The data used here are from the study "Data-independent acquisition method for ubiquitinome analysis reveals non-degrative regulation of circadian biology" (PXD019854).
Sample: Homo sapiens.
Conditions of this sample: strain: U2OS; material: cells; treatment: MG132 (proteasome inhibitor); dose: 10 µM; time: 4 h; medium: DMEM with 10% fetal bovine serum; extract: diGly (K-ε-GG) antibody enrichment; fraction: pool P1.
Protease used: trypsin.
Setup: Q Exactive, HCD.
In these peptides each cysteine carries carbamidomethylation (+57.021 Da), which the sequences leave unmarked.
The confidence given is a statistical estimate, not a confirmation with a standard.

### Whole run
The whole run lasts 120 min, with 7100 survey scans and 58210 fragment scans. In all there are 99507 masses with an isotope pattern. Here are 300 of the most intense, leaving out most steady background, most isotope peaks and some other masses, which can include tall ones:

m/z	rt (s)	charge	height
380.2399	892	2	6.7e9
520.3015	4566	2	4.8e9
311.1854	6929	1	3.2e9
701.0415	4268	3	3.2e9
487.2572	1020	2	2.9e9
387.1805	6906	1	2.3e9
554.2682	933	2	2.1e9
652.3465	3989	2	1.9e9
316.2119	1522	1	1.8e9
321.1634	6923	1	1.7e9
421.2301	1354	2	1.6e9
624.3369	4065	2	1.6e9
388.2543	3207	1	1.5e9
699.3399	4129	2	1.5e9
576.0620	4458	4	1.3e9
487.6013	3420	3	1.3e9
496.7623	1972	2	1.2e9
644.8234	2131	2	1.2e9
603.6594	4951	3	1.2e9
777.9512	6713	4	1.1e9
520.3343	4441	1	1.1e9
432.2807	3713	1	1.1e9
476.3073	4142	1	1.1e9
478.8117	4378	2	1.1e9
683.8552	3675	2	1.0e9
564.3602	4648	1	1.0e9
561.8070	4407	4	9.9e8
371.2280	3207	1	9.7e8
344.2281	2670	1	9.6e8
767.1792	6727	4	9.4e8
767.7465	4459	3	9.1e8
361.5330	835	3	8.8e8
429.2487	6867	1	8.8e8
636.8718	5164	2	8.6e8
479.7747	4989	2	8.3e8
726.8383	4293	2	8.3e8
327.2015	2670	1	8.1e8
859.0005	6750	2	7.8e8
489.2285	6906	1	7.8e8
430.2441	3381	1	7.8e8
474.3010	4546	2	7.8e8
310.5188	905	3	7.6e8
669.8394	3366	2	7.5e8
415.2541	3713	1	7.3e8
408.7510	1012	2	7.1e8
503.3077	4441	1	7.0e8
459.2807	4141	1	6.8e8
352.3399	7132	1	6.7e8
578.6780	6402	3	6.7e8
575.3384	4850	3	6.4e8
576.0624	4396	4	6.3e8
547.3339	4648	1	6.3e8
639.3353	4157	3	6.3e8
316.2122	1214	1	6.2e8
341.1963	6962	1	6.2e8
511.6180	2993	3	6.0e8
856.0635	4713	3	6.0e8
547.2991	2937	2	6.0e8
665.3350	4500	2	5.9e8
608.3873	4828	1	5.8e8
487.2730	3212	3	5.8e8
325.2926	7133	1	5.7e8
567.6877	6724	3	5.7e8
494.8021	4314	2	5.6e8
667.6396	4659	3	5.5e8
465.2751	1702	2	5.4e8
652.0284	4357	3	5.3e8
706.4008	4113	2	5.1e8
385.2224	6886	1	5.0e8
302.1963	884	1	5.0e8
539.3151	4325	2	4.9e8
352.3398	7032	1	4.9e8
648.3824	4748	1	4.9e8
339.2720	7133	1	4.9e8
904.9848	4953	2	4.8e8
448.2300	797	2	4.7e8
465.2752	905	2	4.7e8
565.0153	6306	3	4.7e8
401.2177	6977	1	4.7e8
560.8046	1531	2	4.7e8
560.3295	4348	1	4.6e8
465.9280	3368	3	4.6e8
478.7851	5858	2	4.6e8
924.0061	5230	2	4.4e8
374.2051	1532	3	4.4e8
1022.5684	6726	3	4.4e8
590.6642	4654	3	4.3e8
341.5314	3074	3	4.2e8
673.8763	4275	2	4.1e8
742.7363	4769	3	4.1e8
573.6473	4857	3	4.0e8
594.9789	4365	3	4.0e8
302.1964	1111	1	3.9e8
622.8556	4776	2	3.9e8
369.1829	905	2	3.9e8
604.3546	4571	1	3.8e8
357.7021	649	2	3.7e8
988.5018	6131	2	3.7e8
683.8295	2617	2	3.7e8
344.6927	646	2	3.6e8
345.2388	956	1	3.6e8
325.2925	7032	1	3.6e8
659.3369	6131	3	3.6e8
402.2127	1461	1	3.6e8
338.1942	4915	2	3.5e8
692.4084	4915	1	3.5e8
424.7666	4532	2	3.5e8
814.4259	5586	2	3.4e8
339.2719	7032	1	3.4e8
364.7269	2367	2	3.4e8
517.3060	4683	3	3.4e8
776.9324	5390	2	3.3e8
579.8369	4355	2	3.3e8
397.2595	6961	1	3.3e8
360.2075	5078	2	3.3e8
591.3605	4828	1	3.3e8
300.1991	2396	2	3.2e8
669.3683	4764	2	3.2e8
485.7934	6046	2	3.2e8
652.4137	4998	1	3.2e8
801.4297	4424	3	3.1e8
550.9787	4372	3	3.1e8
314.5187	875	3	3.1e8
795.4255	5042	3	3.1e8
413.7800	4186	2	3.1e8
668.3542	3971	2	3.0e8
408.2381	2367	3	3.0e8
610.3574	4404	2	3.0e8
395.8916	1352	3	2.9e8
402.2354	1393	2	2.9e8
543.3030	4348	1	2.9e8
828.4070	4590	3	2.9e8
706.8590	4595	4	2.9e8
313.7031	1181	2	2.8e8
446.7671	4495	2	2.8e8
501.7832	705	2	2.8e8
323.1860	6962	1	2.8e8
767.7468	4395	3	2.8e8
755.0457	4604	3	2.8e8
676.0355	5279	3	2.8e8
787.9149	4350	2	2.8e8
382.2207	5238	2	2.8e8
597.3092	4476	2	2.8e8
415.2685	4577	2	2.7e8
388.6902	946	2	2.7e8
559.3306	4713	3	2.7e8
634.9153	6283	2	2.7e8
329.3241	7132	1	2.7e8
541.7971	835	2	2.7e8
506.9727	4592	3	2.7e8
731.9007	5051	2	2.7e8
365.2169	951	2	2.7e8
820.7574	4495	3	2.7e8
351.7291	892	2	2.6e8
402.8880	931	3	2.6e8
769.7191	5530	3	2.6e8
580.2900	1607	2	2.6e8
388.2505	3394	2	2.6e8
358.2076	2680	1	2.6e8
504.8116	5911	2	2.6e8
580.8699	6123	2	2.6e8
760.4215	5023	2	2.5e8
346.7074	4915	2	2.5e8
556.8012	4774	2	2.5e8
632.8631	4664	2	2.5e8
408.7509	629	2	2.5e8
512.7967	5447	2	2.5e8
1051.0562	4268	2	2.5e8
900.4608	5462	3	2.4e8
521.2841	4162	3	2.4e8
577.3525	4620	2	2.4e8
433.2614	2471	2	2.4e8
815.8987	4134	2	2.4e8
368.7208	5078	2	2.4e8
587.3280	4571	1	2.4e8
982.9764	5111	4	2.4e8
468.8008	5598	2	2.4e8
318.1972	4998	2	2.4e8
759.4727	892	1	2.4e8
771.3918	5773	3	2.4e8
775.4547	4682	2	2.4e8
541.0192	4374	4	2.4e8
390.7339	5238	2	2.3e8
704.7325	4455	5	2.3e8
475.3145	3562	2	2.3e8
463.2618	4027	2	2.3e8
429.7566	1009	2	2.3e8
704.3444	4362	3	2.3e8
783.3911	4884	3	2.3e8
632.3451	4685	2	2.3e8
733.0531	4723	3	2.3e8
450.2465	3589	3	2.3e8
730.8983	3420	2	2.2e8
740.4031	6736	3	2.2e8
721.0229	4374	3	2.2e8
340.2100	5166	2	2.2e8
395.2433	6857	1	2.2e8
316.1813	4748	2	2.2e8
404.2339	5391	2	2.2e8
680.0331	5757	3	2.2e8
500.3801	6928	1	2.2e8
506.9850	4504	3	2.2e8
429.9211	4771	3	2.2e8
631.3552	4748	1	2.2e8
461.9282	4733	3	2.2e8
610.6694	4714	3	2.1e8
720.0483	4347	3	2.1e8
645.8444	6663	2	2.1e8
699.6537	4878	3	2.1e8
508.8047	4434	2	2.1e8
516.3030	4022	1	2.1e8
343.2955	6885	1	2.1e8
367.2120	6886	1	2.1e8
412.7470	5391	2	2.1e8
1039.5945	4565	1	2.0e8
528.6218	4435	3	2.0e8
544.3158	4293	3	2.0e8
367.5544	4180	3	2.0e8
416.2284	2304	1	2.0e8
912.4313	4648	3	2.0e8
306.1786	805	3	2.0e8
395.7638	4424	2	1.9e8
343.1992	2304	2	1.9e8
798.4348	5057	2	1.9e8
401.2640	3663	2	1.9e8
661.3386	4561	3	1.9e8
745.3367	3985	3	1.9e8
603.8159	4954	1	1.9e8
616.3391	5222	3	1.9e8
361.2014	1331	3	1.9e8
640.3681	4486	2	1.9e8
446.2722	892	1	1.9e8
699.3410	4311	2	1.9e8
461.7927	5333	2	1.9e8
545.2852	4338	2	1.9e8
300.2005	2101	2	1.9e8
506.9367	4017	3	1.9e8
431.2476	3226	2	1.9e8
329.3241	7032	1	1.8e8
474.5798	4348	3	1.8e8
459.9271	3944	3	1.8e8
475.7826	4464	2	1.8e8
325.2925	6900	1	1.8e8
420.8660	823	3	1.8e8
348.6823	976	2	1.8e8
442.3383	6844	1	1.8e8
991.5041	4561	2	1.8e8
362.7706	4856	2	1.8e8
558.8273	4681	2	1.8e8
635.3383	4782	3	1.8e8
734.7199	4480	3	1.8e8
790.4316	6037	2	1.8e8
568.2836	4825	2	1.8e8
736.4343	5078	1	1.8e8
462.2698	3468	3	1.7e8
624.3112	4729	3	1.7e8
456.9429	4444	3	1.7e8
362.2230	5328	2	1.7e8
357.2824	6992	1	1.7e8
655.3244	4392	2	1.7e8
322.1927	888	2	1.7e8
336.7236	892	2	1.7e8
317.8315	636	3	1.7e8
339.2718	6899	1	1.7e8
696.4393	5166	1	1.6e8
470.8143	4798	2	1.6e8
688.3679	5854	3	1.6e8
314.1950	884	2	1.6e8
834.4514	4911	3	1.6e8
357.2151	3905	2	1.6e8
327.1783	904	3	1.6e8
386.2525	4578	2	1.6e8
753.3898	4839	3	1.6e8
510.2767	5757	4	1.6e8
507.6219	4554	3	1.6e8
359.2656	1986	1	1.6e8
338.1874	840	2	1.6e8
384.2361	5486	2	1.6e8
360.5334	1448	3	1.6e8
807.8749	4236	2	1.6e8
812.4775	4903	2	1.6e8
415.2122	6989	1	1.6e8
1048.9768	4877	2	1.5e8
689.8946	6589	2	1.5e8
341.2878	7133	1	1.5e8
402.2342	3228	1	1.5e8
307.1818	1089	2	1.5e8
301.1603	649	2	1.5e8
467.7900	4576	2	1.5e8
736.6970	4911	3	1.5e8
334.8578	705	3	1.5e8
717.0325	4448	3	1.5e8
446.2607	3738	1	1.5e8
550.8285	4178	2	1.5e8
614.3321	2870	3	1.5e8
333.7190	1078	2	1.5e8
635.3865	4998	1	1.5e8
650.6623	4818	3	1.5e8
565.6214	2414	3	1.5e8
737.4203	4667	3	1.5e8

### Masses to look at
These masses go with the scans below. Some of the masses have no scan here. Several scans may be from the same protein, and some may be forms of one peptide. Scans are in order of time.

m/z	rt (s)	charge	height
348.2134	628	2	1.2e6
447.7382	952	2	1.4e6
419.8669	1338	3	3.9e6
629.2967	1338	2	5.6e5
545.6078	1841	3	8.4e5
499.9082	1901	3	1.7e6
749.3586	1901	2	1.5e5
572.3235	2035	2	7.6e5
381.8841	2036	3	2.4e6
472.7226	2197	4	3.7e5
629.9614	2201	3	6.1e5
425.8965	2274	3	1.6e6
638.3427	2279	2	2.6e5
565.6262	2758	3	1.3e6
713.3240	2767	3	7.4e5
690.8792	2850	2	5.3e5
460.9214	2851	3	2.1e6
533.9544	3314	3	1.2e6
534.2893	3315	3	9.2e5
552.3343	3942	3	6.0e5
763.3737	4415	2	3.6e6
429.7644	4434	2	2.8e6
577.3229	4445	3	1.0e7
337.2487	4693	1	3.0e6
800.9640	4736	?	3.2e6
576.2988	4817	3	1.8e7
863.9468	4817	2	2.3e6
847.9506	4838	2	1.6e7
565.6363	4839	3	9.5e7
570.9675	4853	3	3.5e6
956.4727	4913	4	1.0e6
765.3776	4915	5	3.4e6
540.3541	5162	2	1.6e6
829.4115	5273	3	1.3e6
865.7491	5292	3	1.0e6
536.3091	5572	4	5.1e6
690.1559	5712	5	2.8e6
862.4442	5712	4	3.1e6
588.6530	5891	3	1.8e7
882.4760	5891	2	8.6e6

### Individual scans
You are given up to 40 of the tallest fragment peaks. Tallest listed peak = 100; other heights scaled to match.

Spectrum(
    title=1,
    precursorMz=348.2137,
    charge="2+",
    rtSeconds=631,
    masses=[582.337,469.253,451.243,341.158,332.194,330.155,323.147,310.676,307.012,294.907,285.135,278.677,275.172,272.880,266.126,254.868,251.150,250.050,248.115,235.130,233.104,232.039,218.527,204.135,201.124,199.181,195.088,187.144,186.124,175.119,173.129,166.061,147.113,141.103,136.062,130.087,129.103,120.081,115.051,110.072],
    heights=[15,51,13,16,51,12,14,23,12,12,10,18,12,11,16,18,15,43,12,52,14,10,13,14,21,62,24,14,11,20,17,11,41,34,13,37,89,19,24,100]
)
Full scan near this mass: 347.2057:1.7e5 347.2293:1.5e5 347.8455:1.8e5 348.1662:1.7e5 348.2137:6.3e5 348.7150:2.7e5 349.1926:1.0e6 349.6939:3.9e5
Interpretation: IIHGAGK - 0.99
Interpreted peaks:
immonium H: 110.07
y1-18: 129.10
y1-17: 130.09
y1: 147.11
y2-18: 186.12
internal-HG: 195.09
a2: 199.18
y2: 204.14
y5(2+): 235.13
internal-IH: 251.15
internal-HGA: 266.13
y3: 275.17
internal-HGAG: 323.15
y4: 332.19
y5: 469.25
y6: 582.34

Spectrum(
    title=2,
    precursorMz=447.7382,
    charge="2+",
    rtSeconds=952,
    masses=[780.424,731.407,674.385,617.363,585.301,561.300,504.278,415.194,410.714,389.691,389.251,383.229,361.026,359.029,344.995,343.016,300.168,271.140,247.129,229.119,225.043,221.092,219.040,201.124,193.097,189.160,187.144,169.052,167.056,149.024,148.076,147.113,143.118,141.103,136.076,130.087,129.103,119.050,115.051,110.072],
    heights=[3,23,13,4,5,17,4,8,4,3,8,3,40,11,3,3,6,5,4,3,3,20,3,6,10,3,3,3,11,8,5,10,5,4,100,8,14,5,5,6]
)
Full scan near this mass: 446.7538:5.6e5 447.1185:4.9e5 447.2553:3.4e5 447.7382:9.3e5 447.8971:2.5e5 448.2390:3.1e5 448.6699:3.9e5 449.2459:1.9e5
Interpretation: YGLDGK(gg)K - 0.90
Interpreted peaks:
y1-18: 129.10
y1-17: 130.09
immonium Y: 136.08
y1: 147.11
a2: 193.10
internal-LD-28: 201.12
b2: 221.09
internal-LD: 229.12
internal-GK(gg): 300.17
y2: 389.25
internal-DGK(gg): 415.19
y4: 561.30
y5: 674.39
y6: 731.41

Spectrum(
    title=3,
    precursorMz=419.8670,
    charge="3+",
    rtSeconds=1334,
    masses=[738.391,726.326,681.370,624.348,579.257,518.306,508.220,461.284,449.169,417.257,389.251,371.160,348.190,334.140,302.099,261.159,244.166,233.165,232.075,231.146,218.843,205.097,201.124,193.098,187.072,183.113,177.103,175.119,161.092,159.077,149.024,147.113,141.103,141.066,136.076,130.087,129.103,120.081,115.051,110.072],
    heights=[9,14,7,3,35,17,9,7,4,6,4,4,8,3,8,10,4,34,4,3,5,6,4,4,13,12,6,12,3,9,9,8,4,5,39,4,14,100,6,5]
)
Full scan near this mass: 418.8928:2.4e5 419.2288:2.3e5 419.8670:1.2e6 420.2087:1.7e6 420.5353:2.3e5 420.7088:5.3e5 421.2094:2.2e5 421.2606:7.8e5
Interpretation: FGEDAGYTK(gg)R - 0.99
Interpreted peaks:
immonium F: 120.08
immonium Y: 136.08
internal-GE-28: 159.08
y1: 175.12
a2: 177.10
internal-GE: 187.07
b2: 205.10
internal-GED: 302.10
b3: 334.14
y2: 417.26
b4: 449.17
y3: 518.31
y4: 681.37
y5: 738.39

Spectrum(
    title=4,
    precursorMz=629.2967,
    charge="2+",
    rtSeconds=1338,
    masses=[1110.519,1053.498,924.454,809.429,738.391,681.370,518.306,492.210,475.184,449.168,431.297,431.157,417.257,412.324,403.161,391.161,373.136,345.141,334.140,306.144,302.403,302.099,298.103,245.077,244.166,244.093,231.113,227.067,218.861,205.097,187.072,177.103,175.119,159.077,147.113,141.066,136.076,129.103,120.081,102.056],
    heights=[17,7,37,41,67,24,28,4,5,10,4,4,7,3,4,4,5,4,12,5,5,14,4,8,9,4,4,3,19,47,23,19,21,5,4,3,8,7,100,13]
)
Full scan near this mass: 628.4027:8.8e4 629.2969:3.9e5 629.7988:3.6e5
The same neutral mass as scan 3, in a different charge state and at about the same time. The peaks in common include that scan's b2, b3, b4, y1, y2, y3, y4 and y5.
Interpretation: FGEDAGYTK(gg)R - 0.99
Interpreted peaks:
immonium E: 102.06
immonium F: 120.08
immonium Y: 136.08
internal-GE-28: 159.08
y1: 175.12
a2: 177.10
internal-GE: 187.07
b2: 205.10
internal-ED-18: 227.07
internal-DAG: 244.09
internal-ED: 245.08
internal-GED: 302.10
a3: 306.14
b3: 334.14
internal-GEDA: 373.14
y2: 417.26
b4-18: 431.16
b4: 449.17
y3: 518.31
y4: 681.37
y5: 738.39
y6: 809.43
y7: 924.45
y8: 1053.50
y9: 1110.52

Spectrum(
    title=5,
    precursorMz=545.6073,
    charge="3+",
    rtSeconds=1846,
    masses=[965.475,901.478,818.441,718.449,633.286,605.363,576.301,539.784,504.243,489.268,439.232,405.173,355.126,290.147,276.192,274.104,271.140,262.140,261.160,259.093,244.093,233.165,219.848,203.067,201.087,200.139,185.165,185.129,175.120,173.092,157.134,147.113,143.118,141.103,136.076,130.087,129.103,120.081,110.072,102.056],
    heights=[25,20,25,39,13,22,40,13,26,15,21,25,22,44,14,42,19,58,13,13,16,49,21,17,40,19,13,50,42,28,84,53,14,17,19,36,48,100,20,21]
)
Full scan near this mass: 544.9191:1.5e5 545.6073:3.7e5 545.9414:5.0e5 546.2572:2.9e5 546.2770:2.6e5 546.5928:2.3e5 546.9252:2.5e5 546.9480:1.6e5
Interpretation: IAEENIM(ox)K(gg)SNIDK - 0.99
Interpreted peaks:
immonium E: 102.06
y1-18: 129.10
y1-17: 130.09
y1: 147.11
a2: 157.13
b2: 185.13
y2: 262.14
y4: 489.27
y8(2+): 539.78
y5: 576.30
y6: 818.44
y7-64: 901.48
y7: 965.48

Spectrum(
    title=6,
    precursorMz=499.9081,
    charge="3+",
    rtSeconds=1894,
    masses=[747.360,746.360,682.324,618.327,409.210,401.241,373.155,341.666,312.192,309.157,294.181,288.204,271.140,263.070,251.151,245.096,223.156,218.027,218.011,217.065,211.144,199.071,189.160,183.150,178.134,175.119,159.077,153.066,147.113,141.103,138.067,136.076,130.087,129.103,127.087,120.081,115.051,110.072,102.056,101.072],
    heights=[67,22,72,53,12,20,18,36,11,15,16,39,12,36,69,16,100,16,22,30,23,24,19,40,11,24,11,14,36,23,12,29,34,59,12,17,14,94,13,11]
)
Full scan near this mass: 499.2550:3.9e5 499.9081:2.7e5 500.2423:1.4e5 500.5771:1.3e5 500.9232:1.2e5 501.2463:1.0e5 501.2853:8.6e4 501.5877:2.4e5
Interpretation: M(ox)DPLTK(gg)PM(ox)QYK - 0.90
Interpreted peaks:
immonium Q: 101.07
y1-18: 129.10
y1-17: 130.09
immonium Y: 136.08
y1: 147.11
b2-64: 199.07
b2: 263.07
internal-PLT-18: 294.18
internal-PLT: 312.19
y5(2+): 341.67
internal-PM(ox)Q: 373.16
b4-64: 409.21
y9(2+): 618.33
y5: 682.32

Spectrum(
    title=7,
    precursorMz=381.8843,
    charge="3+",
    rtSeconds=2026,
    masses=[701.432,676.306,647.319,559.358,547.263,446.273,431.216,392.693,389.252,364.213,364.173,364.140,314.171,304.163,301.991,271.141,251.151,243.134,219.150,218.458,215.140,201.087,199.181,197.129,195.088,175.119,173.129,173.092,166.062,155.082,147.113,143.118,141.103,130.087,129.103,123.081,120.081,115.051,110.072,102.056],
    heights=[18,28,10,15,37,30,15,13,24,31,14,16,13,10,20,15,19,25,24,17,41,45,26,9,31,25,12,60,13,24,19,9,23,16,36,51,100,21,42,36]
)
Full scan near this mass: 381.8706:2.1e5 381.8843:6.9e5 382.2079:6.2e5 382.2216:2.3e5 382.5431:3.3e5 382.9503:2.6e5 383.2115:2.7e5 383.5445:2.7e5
Interpretation: AELEAALGK(gg)K - 0.99
Interpreted peaks:
immonium E: 102.06
y1-18: 129.10
y1-17: 130.09
y1: 147.11
a2: 173.09
b2: 201.09
b3: 314.17
y2: 389.25
y3: 446.27
y4: 559.36
y6: 701.43

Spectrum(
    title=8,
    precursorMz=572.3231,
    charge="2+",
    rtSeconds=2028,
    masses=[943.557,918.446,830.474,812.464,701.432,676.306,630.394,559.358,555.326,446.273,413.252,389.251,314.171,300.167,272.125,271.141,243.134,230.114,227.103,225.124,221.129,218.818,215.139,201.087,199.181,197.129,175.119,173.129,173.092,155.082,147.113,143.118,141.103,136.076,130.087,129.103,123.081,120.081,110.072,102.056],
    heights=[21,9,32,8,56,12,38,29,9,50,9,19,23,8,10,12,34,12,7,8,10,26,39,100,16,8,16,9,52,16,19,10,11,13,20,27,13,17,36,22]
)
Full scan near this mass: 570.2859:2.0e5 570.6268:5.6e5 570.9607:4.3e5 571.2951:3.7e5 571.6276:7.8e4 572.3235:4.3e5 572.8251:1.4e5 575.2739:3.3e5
Same neutral mass as scan 7, in a different charge state and at about the same time. Shared peaks include that scan's b2, b3, y1, y2, y3, y4 and y6.
Interpretation: AELEAALGK(gg)K - 0.99
Interpreted peaks:
immonium E: 102.06
y1-18: 129.10
y1-17: 130.09
y1: 147.11
a2: 173.09
b2: 201.09
internal-EL-28: 215.14
internal-EL-18: 225.12
internal-EL: 243.13
internal-EAA: 272.13
internal-GK(gg): 300.17
b3: 314.17
y2: 389.25
internal-LGK(gg): 413.25
y3: 446.27
y4: 559.36
y5: 630.39
y6: 701.43
y7-18: 812.46
y7: 830.47
y8: 943.56

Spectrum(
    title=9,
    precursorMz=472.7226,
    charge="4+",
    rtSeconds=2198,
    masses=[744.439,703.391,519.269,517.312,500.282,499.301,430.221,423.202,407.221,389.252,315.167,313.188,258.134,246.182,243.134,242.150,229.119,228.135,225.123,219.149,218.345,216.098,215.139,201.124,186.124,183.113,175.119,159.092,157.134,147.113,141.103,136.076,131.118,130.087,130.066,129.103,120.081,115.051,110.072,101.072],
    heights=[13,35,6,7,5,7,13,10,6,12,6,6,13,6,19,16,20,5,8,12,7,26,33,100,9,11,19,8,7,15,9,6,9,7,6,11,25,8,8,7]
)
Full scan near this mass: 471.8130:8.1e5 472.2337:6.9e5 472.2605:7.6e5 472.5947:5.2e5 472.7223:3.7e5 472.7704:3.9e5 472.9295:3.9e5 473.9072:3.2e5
Interpretation: M(ox)PASSWTDHK(gg)EALER - 0.45; RQVHQCRCYGCHVK - 0.15
The evidence is split between these peptides.
Interpreted peaks (first sequence):
immonium H: 110.07
immonium W: 159.09
y1: 175.12

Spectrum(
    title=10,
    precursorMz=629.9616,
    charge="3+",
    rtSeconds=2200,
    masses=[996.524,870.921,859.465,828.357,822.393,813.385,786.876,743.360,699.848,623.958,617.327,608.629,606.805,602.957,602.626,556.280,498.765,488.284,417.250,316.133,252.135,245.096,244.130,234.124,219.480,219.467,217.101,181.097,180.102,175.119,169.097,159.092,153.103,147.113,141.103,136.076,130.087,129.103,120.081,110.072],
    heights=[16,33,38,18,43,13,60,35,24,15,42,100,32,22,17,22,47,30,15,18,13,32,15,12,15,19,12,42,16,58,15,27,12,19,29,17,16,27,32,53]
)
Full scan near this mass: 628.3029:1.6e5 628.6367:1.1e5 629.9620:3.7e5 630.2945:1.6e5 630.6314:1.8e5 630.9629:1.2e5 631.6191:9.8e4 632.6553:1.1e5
Interpretation: M(ox)PASSWTDHK(gg)EALER - 0.99
Interpreted peaks:
immonium H: 110.07
internal-PA-28: 141.10
immonium W: 159.09
internal-PA: 169.10
y1: 175.12
b2-64: 181.10
a2: 217.10
b2: 245.10
b3-64: 252.14
b3: 316.13
y3: 417.25
y4: 488.28
y7(2+): 498.77
y8(2+): 556.28
y9(2+): 606.81
parent-64(3+): 608.63
y5: 617.33
parent-18(3+): 623.96
y10(2+): 699.85
y11(2+): 743.36
y12(2+): 786.88
y13-18(2+): 813.39
y13(2+): 822.39
b8-64: 828.36
y6: 859.47
y14(2+): 870.92
y7: 996.52

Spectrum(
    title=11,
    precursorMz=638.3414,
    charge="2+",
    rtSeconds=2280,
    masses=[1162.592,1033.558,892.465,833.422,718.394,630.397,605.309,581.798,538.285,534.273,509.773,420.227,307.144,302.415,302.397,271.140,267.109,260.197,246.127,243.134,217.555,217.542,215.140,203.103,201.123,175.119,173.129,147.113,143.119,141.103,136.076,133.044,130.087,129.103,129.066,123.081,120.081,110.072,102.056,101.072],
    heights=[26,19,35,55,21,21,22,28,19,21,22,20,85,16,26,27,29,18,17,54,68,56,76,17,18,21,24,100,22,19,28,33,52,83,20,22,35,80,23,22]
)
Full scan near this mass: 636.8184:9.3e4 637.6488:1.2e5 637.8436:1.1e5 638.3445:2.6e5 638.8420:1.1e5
Interpretation: ISK(gg)DLANICK - 0.99
Interpreted peaks:
y1-18: 129.10
y1-17: 130.09
immonium C(cam): 133.04
y1: 147.11
a2: 173.13
b2: 201.12
y2: 307.14
y3: 420.23
y4: 534.27
y8(2+): 538.29
y9(2+): 581.80
y5: 605.31
y6: 718.39
y7: 833.42
y9: 1162.59

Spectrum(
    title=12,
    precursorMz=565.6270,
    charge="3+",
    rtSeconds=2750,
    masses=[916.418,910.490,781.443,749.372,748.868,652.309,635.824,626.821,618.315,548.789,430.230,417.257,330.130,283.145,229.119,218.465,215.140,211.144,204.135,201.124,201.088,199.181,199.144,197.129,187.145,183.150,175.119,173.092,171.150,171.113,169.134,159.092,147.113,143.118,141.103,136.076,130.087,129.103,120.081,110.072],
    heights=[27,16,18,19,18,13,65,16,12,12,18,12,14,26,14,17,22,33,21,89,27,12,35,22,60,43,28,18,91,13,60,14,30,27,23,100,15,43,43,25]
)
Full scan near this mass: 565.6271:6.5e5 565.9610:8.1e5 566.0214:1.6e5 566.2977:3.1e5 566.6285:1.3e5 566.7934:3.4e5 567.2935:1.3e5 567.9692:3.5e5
Interpretation: VVAEEAWENHLK(gg)R - 0.99
Interpreted peaks:
immonium H: 110.07
immonium W: 159.09
a2: 171.15
y1: 175.12
b2: 199.14
internal-AEE: 330.13
y2: 417.26
y7(2+): 548.79
y11(2+): 748.87
y11(2+) iso1: 749.37
y5: 781.44
y6: 910.49

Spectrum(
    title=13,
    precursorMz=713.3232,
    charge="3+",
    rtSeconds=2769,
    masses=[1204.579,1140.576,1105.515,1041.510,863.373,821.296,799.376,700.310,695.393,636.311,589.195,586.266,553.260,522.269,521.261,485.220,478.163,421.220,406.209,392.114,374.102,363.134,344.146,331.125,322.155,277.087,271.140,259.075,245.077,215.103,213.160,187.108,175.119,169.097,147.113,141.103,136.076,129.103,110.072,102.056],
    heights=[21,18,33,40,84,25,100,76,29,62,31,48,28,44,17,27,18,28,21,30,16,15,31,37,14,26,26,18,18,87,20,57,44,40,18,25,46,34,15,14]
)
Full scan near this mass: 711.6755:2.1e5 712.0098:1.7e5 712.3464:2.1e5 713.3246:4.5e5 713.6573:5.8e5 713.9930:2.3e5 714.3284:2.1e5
Interpretation: VDEM(ox)SQDIVK(gg)YNTYM(ox)R - 0.99
Interpreted peaks:
immonium E: 102.06
immonium Y: 136.08
y1: 175.12
a2: 187.11
internal-IV: 213.16
b2: 215.10
internal-DE: 245.08
internal-EM(ox)-18: 259.08
internal-EM(ox): 277.09
y2: 322.16
internal-SQD: 331.13
b3: 344.15
internal-M(ox)SQ: 363.13
internal-DEM(ox)-18: 374.10
internal-DEM(ox): 392.11
internal-K(gg)Y: 406.21
y3-64: 421.22
internal-M(ox)SQD: 478.16
y3: 485.22
y7-64(2+): 521.26
y4-64: 522.27
y7(2+): 553.26
y4: 586.27
y5-64: 636.31
y5: 700.31
y6-64: 799.38
b7: 821.30
y6: 863.37
y7-64: 1041.51
y7: 1105.52
y8-64: 1140.58
y8: 1204.58

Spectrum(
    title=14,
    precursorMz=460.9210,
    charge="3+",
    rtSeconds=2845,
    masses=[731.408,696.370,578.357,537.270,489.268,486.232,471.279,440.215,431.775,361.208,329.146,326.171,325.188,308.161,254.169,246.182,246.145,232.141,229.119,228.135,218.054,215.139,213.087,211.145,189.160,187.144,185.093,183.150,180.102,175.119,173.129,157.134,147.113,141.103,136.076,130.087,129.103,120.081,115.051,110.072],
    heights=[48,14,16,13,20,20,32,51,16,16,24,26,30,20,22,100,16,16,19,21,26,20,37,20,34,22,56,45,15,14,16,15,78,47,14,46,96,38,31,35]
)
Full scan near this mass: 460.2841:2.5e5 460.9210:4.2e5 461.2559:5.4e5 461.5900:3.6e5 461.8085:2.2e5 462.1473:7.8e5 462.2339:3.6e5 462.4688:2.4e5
Interpretation: DPLNPIK(gg)QDVK - 0.99
Interpreted peaks:
y1-18: 129.10
y1-17: 130.09
y1: 147.11
internal-PL-28: 183.15
a2: 185.09
internal-PL: 211.15
b2: 213.09
internal-LN: 228.14
y2: 246.18
b3-18: 308.16
internal-PLN: 325.19
b3: 326.17
y3: 361.21
b4: 440.22
y7(2+): 471.28
internal-K(gg)QD: 486.23
y4: 489.27
b5: 537.27
internal-PIK(gg)QD: 696.37
y5: 731.41

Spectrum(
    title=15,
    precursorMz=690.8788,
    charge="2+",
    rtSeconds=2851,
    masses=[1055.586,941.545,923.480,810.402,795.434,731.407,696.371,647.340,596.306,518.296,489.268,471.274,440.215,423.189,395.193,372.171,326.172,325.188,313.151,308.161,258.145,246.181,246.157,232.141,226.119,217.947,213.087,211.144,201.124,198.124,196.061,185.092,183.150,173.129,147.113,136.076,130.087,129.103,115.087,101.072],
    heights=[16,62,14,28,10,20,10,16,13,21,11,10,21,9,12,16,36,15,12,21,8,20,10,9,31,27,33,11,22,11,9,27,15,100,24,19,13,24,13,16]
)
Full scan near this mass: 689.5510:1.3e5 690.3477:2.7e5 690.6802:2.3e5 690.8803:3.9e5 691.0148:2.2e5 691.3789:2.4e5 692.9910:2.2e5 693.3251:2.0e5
The same neutral mass as scan 14, in a different charge state and at about the same time. Recurring here: that scan's b2, b3, b4, y1, y2, y4, y5 and y7(2+).
Interpretation: DPLNPIK(gg)QDVK - 0.99
Interpreted peaks:
immonium Q: 101.07
y1-18: 129.10
y1-17: 130.09
y1: 147.11
a2: 185.09
b2: 213.09
y2: 246.18
b3-18: 308.16
internal-PLN: 325.19
b3: 326.17
b4-17: 423.19
b4: 440.22
y7(2+): 471.27
y4: 489.27
internal-PIK(gg)QD: 696.37
y5: 731.41
internal-PIK(gg)QDV: 795.43
y7: 941.55
y8: 1055.59

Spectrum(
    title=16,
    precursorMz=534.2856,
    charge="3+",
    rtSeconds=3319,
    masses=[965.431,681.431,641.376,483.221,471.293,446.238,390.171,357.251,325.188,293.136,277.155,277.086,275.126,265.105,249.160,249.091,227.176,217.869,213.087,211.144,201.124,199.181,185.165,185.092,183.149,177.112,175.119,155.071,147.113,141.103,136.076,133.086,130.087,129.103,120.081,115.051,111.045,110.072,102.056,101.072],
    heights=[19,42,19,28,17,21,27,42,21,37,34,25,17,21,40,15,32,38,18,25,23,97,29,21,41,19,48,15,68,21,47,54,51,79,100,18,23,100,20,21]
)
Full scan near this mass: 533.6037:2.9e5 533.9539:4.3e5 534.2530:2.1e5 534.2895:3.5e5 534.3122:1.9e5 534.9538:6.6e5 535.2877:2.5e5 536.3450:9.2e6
Interpretation: M(ox)EIATK(gg)DPLNPIK picked at isotope +1 - 0.99
Interpreted peaks:
immonium E: 102.06
y1-18: 129.10
y1-17: 130.09
y1: 147.11
b2-64: 213.09
a2: 249.09
b2: 277.09
internal-PLN: 325.19
y3: 357.25
b3: 390.17
y4: 471.29
y6: 681.43

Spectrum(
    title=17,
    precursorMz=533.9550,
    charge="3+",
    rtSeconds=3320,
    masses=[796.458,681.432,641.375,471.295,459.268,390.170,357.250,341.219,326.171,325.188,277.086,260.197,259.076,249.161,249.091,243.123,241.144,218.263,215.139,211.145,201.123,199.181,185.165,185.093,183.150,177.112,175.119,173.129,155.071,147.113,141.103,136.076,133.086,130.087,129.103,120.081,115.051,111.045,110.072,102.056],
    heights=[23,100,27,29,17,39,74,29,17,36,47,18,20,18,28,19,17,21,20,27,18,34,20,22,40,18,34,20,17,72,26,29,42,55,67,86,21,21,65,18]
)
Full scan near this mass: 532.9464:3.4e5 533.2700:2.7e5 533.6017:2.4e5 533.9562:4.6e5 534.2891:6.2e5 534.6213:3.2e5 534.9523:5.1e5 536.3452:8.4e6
Interpretation: M(ox)EIATK(gg)DPLNPIK - 0.99
Interpreted peaks:
immonium E: 102.06
y1-18: 129.10
y1-17: 130.09
y1: 147.11
a2: 249.09
b2-18: 259.08
y2: 260.20
b2: 277.09
internal-PLN: 325.19
b3-64: 326.17
y6(2+): 341.22
y3: 357.25
b3: 390.17
y4: 471.30
y6: 681.43
y7: 796.46

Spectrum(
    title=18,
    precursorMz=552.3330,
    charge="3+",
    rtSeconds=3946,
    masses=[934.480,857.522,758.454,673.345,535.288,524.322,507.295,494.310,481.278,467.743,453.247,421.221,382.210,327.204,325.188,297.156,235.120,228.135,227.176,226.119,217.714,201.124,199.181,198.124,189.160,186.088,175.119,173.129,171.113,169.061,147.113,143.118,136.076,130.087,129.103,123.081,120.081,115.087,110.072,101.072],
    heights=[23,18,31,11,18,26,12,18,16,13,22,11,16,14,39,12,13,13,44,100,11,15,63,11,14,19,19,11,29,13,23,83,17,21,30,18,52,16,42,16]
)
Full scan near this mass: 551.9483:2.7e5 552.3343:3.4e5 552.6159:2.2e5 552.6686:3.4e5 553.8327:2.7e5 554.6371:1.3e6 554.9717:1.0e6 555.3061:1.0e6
Interpretation: ILVTGGSGLVGK(gg)AIQK - 0.90
Interpreted peaks:
immonium Q: 101.07
y1-18: 129.10
y1-17: 130.09
y1: 147.11
a2: 199.18
b2: 227.18
internal-GLVG: 327.20
y6: 758.45
y7: 857.52

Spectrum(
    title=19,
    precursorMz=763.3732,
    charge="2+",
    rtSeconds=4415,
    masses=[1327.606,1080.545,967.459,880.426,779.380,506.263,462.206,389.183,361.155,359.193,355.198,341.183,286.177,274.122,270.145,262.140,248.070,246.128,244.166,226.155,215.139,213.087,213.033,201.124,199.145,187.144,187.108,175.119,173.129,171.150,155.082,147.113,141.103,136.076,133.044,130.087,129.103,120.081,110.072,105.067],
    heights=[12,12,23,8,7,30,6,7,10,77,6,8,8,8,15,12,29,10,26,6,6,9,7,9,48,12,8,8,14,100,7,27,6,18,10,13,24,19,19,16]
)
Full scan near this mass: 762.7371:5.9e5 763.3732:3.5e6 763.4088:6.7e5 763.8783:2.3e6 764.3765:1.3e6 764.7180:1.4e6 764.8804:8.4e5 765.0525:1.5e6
Interpretation: VVSCLSTCIFPDK - 0.99
Interpreted peaks:
immonium F: 120.08
y1-18: 129.10
y1-17: 130.09
immonium C(cam): 133.04
y1: 147.11
a2: 171.15
internal-LS-28: 173.13
internal-VS: 187.11
b2: 199.15
internal-LS: 201.12
internal-PD: 213.09
internal-CL-28: 246.13
internal-SC: 248.07
y2: 262.14
internal-CL: 274.12
b3: 286.18
y3-18: 341.18
y3: 359.19
internal-SCL: 361.16
internal-CLST: 462.21
y4: 506.26
y6: 779.38
y7: 880.43
y8: 967.46
y9: 1080.55
y11: 1327.61

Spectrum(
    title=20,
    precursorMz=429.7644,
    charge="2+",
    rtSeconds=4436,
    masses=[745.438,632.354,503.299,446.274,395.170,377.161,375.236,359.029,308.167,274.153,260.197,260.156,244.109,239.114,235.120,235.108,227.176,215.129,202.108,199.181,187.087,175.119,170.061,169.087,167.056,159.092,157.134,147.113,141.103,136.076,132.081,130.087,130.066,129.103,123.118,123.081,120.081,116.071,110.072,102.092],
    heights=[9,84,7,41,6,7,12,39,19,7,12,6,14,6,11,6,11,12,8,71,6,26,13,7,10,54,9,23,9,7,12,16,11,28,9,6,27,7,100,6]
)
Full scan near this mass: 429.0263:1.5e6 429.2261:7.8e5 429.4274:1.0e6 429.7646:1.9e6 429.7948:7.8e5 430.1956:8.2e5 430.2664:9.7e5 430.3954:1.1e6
Interpretation: LLWASLR - 0.99
Interpreted peaks:
immonium W: 159.09
y1: 175.12
a2: 199.18
y4-17(2+): 215.13
b2: 227.18
y5-17(2+): 308.17
y3: 375.24
y4: 446.27
y5: 632.35
y6: 745.44

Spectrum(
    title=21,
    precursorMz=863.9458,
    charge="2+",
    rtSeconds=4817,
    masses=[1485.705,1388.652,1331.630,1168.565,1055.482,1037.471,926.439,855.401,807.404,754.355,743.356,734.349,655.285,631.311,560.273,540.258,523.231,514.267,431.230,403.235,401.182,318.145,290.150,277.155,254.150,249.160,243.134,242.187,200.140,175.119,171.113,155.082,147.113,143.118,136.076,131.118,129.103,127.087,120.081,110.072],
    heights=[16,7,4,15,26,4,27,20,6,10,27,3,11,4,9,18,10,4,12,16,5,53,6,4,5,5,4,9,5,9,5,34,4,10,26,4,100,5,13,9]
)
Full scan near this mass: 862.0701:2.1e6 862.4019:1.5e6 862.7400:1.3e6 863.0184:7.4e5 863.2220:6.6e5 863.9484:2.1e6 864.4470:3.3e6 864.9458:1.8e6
Interpretation: LKPGYLEATVDW(diox)FR - 0.90
Interpreted peaks:
immonium F: 120.08
internal-PG-28: 127.09
immonium Y: 136.08
internal-PG: 155.08
y1: 175.12
b2: 242.19
internal-LE: 243.13
internal-YL-28: 249.16
internal-YL: 277.16
internal-PGY: 318.15
internal-PGYL: 431.23
y3-17: 523.23
y3: 540.26
internal-PGYLE: 560.27
internal-PGYLEA: 631.31
y4: 655.29
y12-18(2+): 734.35
y12(2+): 743.36
y5: 754.36
y13(2+): 807.40
y6: 855.40
y7: 926.44
y8-18: 1037.47
y8: 1055.48
y9: 1168.57
y10: 1331.63
y11: 1388.65
y12: 1485.71

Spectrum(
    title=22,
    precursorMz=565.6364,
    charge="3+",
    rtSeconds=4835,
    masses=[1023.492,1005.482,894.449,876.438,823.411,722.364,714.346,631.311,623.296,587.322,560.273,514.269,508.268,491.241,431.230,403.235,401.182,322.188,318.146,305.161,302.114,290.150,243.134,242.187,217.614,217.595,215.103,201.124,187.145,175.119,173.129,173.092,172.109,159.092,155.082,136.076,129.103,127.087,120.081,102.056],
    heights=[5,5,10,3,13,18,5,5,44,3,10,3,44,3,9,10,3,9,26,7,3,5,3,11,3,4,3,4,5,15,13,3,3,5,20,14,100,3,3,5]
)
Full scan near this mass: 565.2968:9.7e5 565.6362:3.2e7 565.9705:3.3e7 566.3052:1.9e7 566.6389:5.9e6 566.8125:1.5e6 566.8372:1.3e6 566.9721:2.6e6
Against scan 21, the neutral mass is about 31.99 Da lighter. The peaks in common include scan 21's b2 and y1. Moved by the same mass: that scan's y3 to 508.27, y4 to 623.30, y5 to 722.36, y6 to 823.41, y7 to 894.45.
Interpretation: LKPGYLEATVDWFR - 0.99
Interpreted peaks:
immonium E: 102.06
immonium F: 120.08
internal-PG-28: 127.09
immonium Y: 136.08
internal-PG: 155.08
immonium W: 159.09
internal-AT: 173.09
internal-TV-28: 173.13
y1: 175.12
internal-TV: 201.12
internal-VD: 215.10
b2: 242.19
internal-LE: 243.13
internal-DW: 302.11
y2-17: 305.16
internal-PGY: 318.15
y2: 322.19
internal-VDW: 401.18
internal-PGYL: 431.23
y3-17: 491.24
y3: 508.27
y9-17(2+): 560.27
y4: 623.30
internal-PGYLEA: 631.31
y5: 722.36
y6: 823.41
y7-18: 876.44
y7: 894.45
y8-18: 1005.48
y8: 1023.49

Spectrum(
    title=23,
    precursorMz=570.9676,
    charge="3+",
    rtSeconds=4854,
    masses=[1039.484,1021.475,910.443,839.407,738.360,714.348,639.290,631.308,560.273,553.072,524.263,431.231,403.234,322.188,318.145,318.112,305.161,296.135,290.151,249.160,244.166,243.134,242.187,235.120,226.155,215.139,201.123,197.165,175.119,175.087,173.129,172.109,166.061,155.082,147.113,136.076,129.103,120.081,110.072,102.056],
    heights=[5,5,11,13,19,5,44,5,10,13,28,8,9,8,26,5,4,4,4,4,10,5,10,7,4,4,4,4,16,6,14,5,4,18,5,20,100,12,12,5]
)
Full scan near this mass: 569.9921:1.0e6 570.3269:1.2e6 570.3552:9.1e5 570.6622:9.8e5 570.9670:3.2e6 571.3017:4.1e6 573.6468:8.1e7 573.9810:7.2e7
Relative to scan 22, this peptide measures about 15.99 Da heavier. The peaks in common include that scan's b2, y1 and y2. Shifted by that mass: scan 22's y3 to 524.26, y4 to 639.29, y5 to 738.36, y6 to 839.41, y7 to 910.44.
Interpretation: LKPGYLEATVDW(ox)FR - 0.90
Interpreted peaks:
immonium E: 102.06
immonium F: 120.08
immonium Y: 136.08
y1: 175.12
b2: 242.19
y2-17: 305.16
internal-PGY: 318.15
y2: 322.19
internal-PGYL: 431.23
y3: 524.26
internal-PGYLE: 560.27
internal-PGYLEA: 631.31
y4: 639.29
y5: 738.36
y6: 839.41
y7: 910.44
y8-18: 1021.48
y8: 1039.48

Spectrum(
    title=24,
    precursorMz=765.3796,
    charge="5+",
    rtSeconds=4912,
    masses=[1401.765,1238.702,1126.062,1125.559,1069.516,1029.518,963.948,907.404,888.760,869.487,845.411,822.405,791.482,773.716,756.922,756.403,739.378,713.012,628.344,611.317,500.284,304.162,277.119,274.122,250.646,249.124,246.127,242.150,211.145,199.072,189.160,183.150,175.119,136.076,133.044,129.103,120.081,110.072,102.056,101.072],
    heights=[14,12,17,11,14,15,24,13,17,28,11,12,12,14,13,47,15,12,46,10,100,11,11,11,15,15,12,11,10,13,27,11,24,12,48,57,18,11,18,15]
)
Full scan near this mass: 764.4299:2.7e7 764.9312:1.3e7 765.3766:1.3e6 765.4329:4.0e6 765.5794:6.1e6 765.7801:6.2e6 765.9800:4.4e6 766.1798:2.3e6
Interpretation: FESVSHLISYHM(ox)DNHLPIISAGSELCLQQPVER - 0.90
Interpreted peaks:
immonium Q: 101.07
immonium E: 102.06
immonium H: 110.07
immonium F: 120.08
immonium C(cam): 133.04
immonium Y: 136.08
y1: 175.12
internal-LP-28: 183.15
internal-LP: 211.15
internal-LQ: 242.15
internal-LC-28: 246.13
a2: 249.12
y4(2+): 250.65
internal-LC: 274.12
b2: 277.12
y2: 304.16
y4: 500.28
y5-17: 611.32
y5: 628.34
b18(3+): 713.01
y6-17: 739.38
y6: 756.40
b22(3+): 822.41
y7: 869.49
b15(2+): 907.40
b16(2+): 963.95
y8: 1029.52
b19(2+): 1125.56
b19(2+) iso1: 1126.06

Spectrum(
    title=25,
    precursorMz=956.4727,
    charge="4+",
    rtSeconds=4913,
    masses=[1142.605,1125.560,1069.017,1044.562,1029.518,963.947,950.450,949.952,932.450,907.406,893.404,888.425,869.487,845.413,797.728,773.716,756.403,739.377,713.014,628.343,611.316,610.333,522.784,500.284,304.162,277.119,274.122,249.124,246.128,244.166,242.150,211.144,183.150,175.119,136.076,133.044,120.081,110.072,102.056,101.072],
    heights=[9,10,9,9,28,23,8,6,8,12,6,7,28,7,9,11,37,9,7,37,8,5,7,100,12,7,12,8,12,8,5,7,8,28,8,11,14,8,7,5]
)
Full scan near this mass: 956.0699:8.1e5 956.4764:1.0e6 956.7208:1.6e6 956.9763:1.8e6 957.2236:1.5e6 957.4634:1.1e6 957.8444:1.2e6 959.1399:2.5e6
Same neutral mass as scan 24, in a different charge state and at about the same time. Shared peaks include scan 24's b19(2+), y1, y2, y4, y5, y6, y7 and y8.
Interpretation: FESVSHLISYHM(ox)DNHLPIISAGSELCLQQPVER - 0.90
Interpreted peaks:
immonium Q: 101.07
immonium E: 102.06
immonium H: 110.07
immonium F: 120.08
immonium C(cam): 133.04
immonium Y: 136.08
y1: 175.12
internal-LP-28: 183.15
internal-LP: 211.14
internal-LQ: 242.15
internal-LC-28: 246.13
a2: 249.12
internal-LC: 274.12
b2: 277.12
y2: 304.16
y4: 500.28
y5-18: 610.33
y5-17: 611.32
y5: 628.34
b18(3+): 713.01
y6-17: 739.38
y6: 756.40
y7: 869.49
b15(2+): 907.41
b16(2+): 963.95
y8: 1029.52
b18(2+): 1069.02
b19(2+): 1125.56
y9: 1142.61

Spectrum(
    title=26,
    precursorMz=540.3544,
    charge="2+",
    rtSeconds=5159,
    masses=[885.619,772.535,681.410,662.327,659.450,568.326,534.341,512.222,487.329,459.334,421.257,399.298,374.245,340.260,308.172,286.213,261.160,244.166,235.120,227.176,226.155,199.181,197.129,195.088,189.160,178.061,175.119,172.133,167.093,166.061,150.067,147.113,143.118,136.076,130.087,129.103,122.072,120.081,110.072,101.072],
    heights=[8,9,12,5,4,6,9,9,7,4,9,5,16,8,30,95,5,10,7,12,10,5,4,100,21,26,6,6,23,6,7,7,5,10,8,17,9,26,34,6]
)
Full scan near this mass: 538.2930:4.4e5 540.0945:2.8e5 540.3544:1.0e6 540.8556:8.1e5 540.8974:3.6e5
Interpretation: unidentified

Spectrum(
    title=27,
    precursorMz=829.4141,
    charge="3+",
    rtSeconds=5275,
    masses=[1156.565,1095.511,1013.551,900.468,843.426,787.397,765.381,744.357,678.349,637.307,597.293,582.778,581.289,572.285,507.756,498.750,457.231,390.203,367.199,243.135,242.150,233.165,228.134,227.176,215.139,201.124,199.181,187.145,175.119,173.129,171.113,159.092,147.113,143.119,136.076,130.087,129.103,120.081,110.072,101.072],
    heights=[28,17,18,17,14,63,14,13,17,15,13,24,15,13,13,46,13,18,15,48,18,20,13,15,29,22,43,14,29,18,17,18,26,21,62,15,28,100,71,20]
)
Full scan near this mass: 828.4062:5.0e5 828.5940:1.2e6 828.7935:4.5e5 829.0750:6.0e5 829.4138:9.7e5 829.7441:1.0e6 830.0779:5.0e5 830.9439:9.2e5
Interpretation: ERVDHLYTFFVQWSPDVYGK - 0.90
Interpreted peaks:
immonium Q: 101.07
immonium H: 110.07
immonium F: 120.08
y1-18: 129.10
y1-17: 130.09
immonium Y: 136.08
y1: 147.11
immonium W: 159.09
internal-VQ: 228.13
y3: 367.20
b7(2+): 457.23
b8-18(2+): 498.75
b8(2+): 507.76
b9-18(2+): 572.29
y5: 581.29
b5: 637.31
y6: 678.35
y7: 765.38
y13(2+): 787.40

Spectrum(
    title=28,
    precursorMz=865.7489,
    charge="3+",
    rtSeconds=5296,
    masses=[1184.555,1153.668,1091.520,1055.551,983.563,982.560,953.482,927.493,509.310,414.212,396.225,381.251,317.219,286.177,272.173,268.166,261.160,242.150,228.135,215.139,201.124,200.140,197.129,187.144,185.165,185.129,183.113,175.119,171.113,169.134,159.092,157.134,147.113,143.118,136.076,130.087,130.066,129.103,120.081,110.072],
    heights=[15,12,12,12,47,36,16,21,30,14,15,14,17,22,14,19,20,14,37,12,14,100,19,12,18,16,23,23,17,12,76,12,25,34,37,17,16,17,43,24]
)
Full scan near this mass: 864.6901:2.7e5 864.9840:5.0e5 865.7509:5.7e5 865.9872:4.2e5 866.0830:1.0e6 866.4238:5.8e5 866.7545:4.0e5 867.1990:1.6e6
Interpretation: NLWEANDRNETWLCFTVEGIK - 0.90
Interpreted peaks:
immonium F: 120.08
y1-18: 129.10
y1-17: 130.09
y1: 147.11
immonium W: 159.09
a2: 200.14
b2: 228.14
y3: 317.22
b3: 414.21
y8: 953.48
y18(2+): 1091.52
y19(2+): 1184.56

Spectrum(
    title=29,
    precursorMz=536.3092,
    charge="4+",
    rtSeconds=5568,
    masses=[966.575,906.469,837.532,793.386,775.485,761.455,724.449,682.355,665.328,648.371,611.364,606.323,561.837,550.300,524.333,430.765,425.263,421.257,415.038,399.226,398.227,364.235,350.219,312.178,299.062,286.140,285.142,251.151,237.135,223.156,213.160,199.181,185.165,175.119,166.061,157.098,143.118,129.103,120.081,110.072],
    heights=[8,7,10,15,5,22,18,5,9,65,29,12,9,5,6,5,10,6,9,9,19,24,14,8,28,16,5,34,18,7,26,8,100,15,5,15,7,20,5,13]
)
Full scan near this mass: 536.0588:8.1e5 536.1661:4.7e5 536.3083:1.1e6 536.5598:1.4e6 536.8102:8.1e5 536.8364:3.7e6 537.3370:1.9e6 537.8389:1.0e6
Interpretation: not identified

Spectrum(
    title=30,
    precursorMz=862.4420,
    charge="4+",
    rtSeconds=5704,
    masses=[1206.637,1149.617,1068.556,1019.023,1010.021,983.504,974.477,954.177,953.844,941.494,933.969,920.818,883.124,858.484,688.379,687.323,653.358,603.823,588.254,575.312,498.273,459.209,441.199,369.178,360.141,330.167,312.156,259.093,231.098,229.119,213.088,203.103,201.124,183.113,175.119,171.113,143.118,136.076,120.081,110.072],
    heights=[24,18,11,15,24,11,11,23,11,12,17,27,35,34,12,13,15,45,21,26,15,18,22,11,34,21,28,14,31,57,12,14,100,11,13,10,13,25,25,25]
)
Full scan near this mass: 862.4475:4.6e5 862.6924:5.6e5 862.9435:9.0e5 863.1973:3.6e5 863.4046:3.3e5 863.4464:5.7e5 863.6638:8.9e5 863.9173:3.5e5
Interpretation: DLTEEVIGSELK(gg)HWATFAVGPGHGIQLQSGR - 0.99
Interpreted peaks:
immonium H: 110.07
immonium F: 120.08
internal-IG-28: 143.12
internal-IG: 171.11
y1: 175.12
a2: 201.12
internal-TE-28: 203.10
internal-TE-18: 213.09
b2: 229.12
internal-TE: 231.10
internal-EE: 259.09
b3-18: 312.16
b3: 330.17
internal-TEE: 360.14
b4-18: 441.20
b4: 459.21
y9(2+): 498.27
y11(2+): 575.31
b5: 588.25
y12(2+): 603.82
y13(2+): 653.36
b6: 687.32
y6: 688.38
y8: 858.48
y24(3+): 883.12
y25(3+): 920.82
y18(2+): 941.49
y26(3+): 953.84
y26(3+) iso1: 954.18
y19(2+): 1010.02
y11: 1149.62
y12: 1206.64

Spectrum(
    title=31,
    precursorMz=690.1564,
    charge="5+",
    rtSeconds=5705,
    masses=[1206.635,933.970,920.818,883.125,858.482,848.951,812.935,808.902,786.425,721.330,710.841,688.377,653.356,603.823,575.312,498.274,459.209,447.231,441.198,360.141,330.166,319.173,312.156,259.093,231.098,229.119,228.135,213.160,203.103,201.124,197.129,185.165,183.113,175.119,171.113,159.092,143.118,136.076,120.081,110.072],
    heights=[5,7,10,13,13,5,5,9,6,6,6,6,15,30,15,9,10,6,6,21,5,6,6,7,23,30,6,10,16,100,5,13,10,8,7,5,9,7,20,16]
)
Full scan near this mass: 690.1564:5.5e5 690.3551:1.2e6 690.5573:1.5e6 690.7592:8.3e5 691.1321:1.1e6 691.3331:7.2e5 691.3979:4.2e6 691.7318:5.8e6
Same neutral mass as scan 30, at another charge and at about the same time. Shared peaks include scan 30's y8, y9(2+), y11(2+), y12, y12(2+), y13(2+), y24(3+) and y25(3+).
Interpretation: DLTEEVIGSELK(gg)HWATFAVGPGHGIQLQSGR - 0.99
Interpreted peaks:
immonium H: 110.07
immonium F: 120.08
internal-IG-28: 143.12
immonium W: 159.09
internal-IG: 171.11
y1: 175.12
internal-VI-28: 185.17
a2: 201.12
internal-TE-28: 203.10
internal-VI: 213.16
internal-AVG: 228.14
b2: 229.12
internal-TE: 231.10
internal-EE: 259.09
b3-18: 312.16
y3: 319.17
b3: 330.17
internal-TEE: 360.14
b4-18: 441.20
y4: 447.23
b4: 459.21
y9(2+): 498.27
y11(2+): 575.31
y12(2+): 603.82
y13(2+): 653.36
y6: 688.38
y16(2+): 812.94
y8: 858.48
y24(3+): 883.13
y25(3+): 920.82
y12: 1206.64

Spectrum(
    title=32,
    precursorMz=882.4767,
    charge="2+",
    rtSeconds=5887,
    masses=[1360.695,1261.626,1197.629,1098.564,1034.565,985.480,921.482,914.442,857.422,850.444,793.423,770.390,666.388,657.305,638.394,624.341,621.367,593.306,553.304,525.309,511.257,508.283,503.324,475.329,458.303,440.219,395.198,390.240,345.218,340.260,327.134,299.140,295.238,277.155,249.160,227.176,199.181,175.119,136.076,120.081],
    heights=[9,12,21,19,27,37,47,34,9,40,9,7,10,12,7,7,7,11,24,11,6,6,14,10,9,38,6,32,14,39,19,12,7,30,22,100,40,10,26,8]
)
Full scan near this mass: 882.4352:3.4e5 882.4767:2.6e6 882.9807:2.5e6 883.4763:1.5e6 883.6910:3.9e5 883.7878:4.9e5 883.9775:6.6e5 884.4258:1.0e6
Interpretation: ILLYYIAGSLSTM(ox)FR - 0.99
Interpreted peaks:
immonium F: 120.08
immonium Y: 136.08
y1: 175.12
a2: 199.18
b2: 227.18
internal-LY-28: 249.16
internal-LY: 277.16
internal-YY-28: 299.14
internal-YY: 327.13
b3: 340.26
internal-LLY: 390.24
internal-LYY: 440.22
a4: 475.33
b4: 503.32
internal-YYIA: 511.26
internal-LLYY: 553.30
y5-64: 593.31
a5: 638.39
y5: 657.31
b5: 666.39
y6: 770.39
y7-64: 793.42
y8-64: 850.44
y7: 857.42
y8: 914.44
y9-64: 921.48
y9: 985.48
y10-64: 1034.57
y10: 1098.56
y11-64: 1197.63
y11: 1261.63
y12-64: 1360.70

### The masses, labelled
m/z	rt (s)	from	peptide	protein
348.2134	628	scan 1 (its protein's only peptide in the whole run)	IIHGAGK	ZBTB7B (rests on one peptide)
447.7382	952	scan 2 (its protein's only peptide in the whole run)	YGLDGK(gg)K	LRPAP1 (rests on one peptide)
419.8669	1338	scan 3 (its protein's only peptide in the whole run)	FGEDAGYTK(gg)R	YOD1 (rests on one peptide)
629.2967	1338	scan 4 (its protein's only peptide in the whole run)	FGEDAGYTK(gg)R	YOD1 (rests on one peptide)
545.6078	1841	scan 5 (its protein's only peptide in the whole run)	IAEENIM(ox)K(gg)SNIDK	FAM50A (rests on one peptide)
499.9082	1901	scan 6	M(ox)DPLTK(gg)PM(ox)QYK	USP15
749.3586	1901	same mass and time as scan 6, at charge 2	M(ox)DPLTK(gg)PM(ox)QYK	USP15
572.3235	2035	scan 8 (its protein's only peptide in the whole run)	AELEAALGK(gg)K	VMA12 (rests on one peptide)
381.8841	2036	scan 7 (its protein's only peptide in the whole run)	AELEAALGK(gg)K	VMA12 (rests on one peptide)
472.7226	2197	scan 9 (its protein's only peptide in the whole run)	M(ox)PASSWTDHK(gg)EALER (only a guess)	CTXN1, if the peptide is right (rests on one peptide)
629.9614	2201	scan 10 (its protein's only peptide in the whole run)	M(ox)PASSWTDHK(gg)EALER	CTXN1 (rests on one peptide)
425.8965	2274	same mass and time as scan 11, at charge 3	ISK(gg)DLANICK	TIMMDC1
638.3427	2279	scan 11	ISK(gg)DLANICK	TIMMDC1
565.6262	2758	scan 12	VVAEEAWENHLK(gg)R	USP15
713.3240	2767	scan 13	VDEM(ox)SQDIVK(gg)YNTYM(ox)R	EIF3H
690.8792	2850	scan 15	DPLNPIK(gg)QDVK	PPA1
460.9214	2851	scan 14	DPLNPIK(gg)QDVK	PPA1
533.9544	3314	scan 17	M(ox)EIATK(gg)DPLNPIK	PPA1
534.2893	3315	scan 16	M(ox)EIATK(gg)DPLNPIK picked at isotope +1	PPA1
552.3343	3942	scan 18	ILVTGGSGLVGK(gg)AIQK	GFUS
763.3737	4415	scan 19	VVSCLSTCIFPDK	GFUS
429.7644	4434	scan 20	LLWASLR	BPTF
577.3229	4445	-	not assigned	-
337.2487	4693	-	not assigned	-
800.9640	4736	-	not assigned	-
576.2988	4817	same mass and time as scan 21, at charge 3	LKPGYLEATVDW(diox)FR	PPA1
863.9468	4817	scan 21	LKPGYLEATVDW(diox)FR	PPA1
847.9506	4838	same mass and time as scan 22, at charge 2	LKPGYLEATVDWFR	PPA1
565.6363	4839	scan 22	LKPGYLEATVDWFR	PPA1
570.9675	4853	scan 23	LKPGYLEATVDW(ox)FR	PPA1
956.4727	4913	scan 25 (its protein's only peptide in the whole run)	FESVSHLISYHM(ox)DNHLPIISAGSELCLQQPVER	SHC1 (rests on one peptide)
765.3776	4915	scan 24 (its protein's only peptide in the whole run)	FESVSHLISYHM(ox)DNHLPIISAGSELCLQQPVER	SHC1 (rests on one peptide)
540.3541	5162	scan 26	not assigned	-
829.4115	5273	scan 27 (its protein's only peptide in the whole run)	ERVDHLYTFFVQWSPDVYGK	NCOA7 (rests on one peptide)
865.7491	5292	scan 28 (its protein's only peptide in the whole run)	NLWEANDRNETWLCFTVEGIK	APOBEC3C (rests on one peptide)
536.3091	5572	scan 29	not assigned	-
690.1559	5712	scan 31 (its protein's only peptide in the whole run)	DLTEEVIGSELK(gg)HWATFAVGPGHGIQLQSGR	NEU3 (rests on one peptide)
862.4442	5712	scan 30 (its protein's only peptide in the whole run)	DLTEEVIGSELK(gg)HWATFAVGPGHGIQLQSGR	NEU3 (rests on one peptide)
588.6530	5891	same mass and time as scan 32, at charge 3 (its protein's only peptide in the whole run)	ILLYYIAGSLSTM(ox)FR	HAT1 (rests on one peptide)
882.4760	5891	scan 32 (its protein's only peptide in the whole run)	ILLYYIAGSLSTM(ox)FR	HAT1 (rests on one peptide)

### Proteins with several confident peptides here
- Scans 6 and 12: 2 peptides of Ubiquitin carboxyl-terminal hydrolase 15 (USP15, Q9Y4E8). These scans cover residues 417-429 and 483-493 of its 981 residues.
- Scans 14, 15, 16, 17, 21, 22 and 23: 3 peptides of Inorganic pyrophosphatase (PPA1, Q15181). These scans cover residues 58-74 and 178-191 of its 289 residues.
- Scans 18 and 19: 2 peptides of GDP-L-fucose synthase (GFUS, Q13630). These scans cover residues 10-25 and 109-121 of its 321 residues.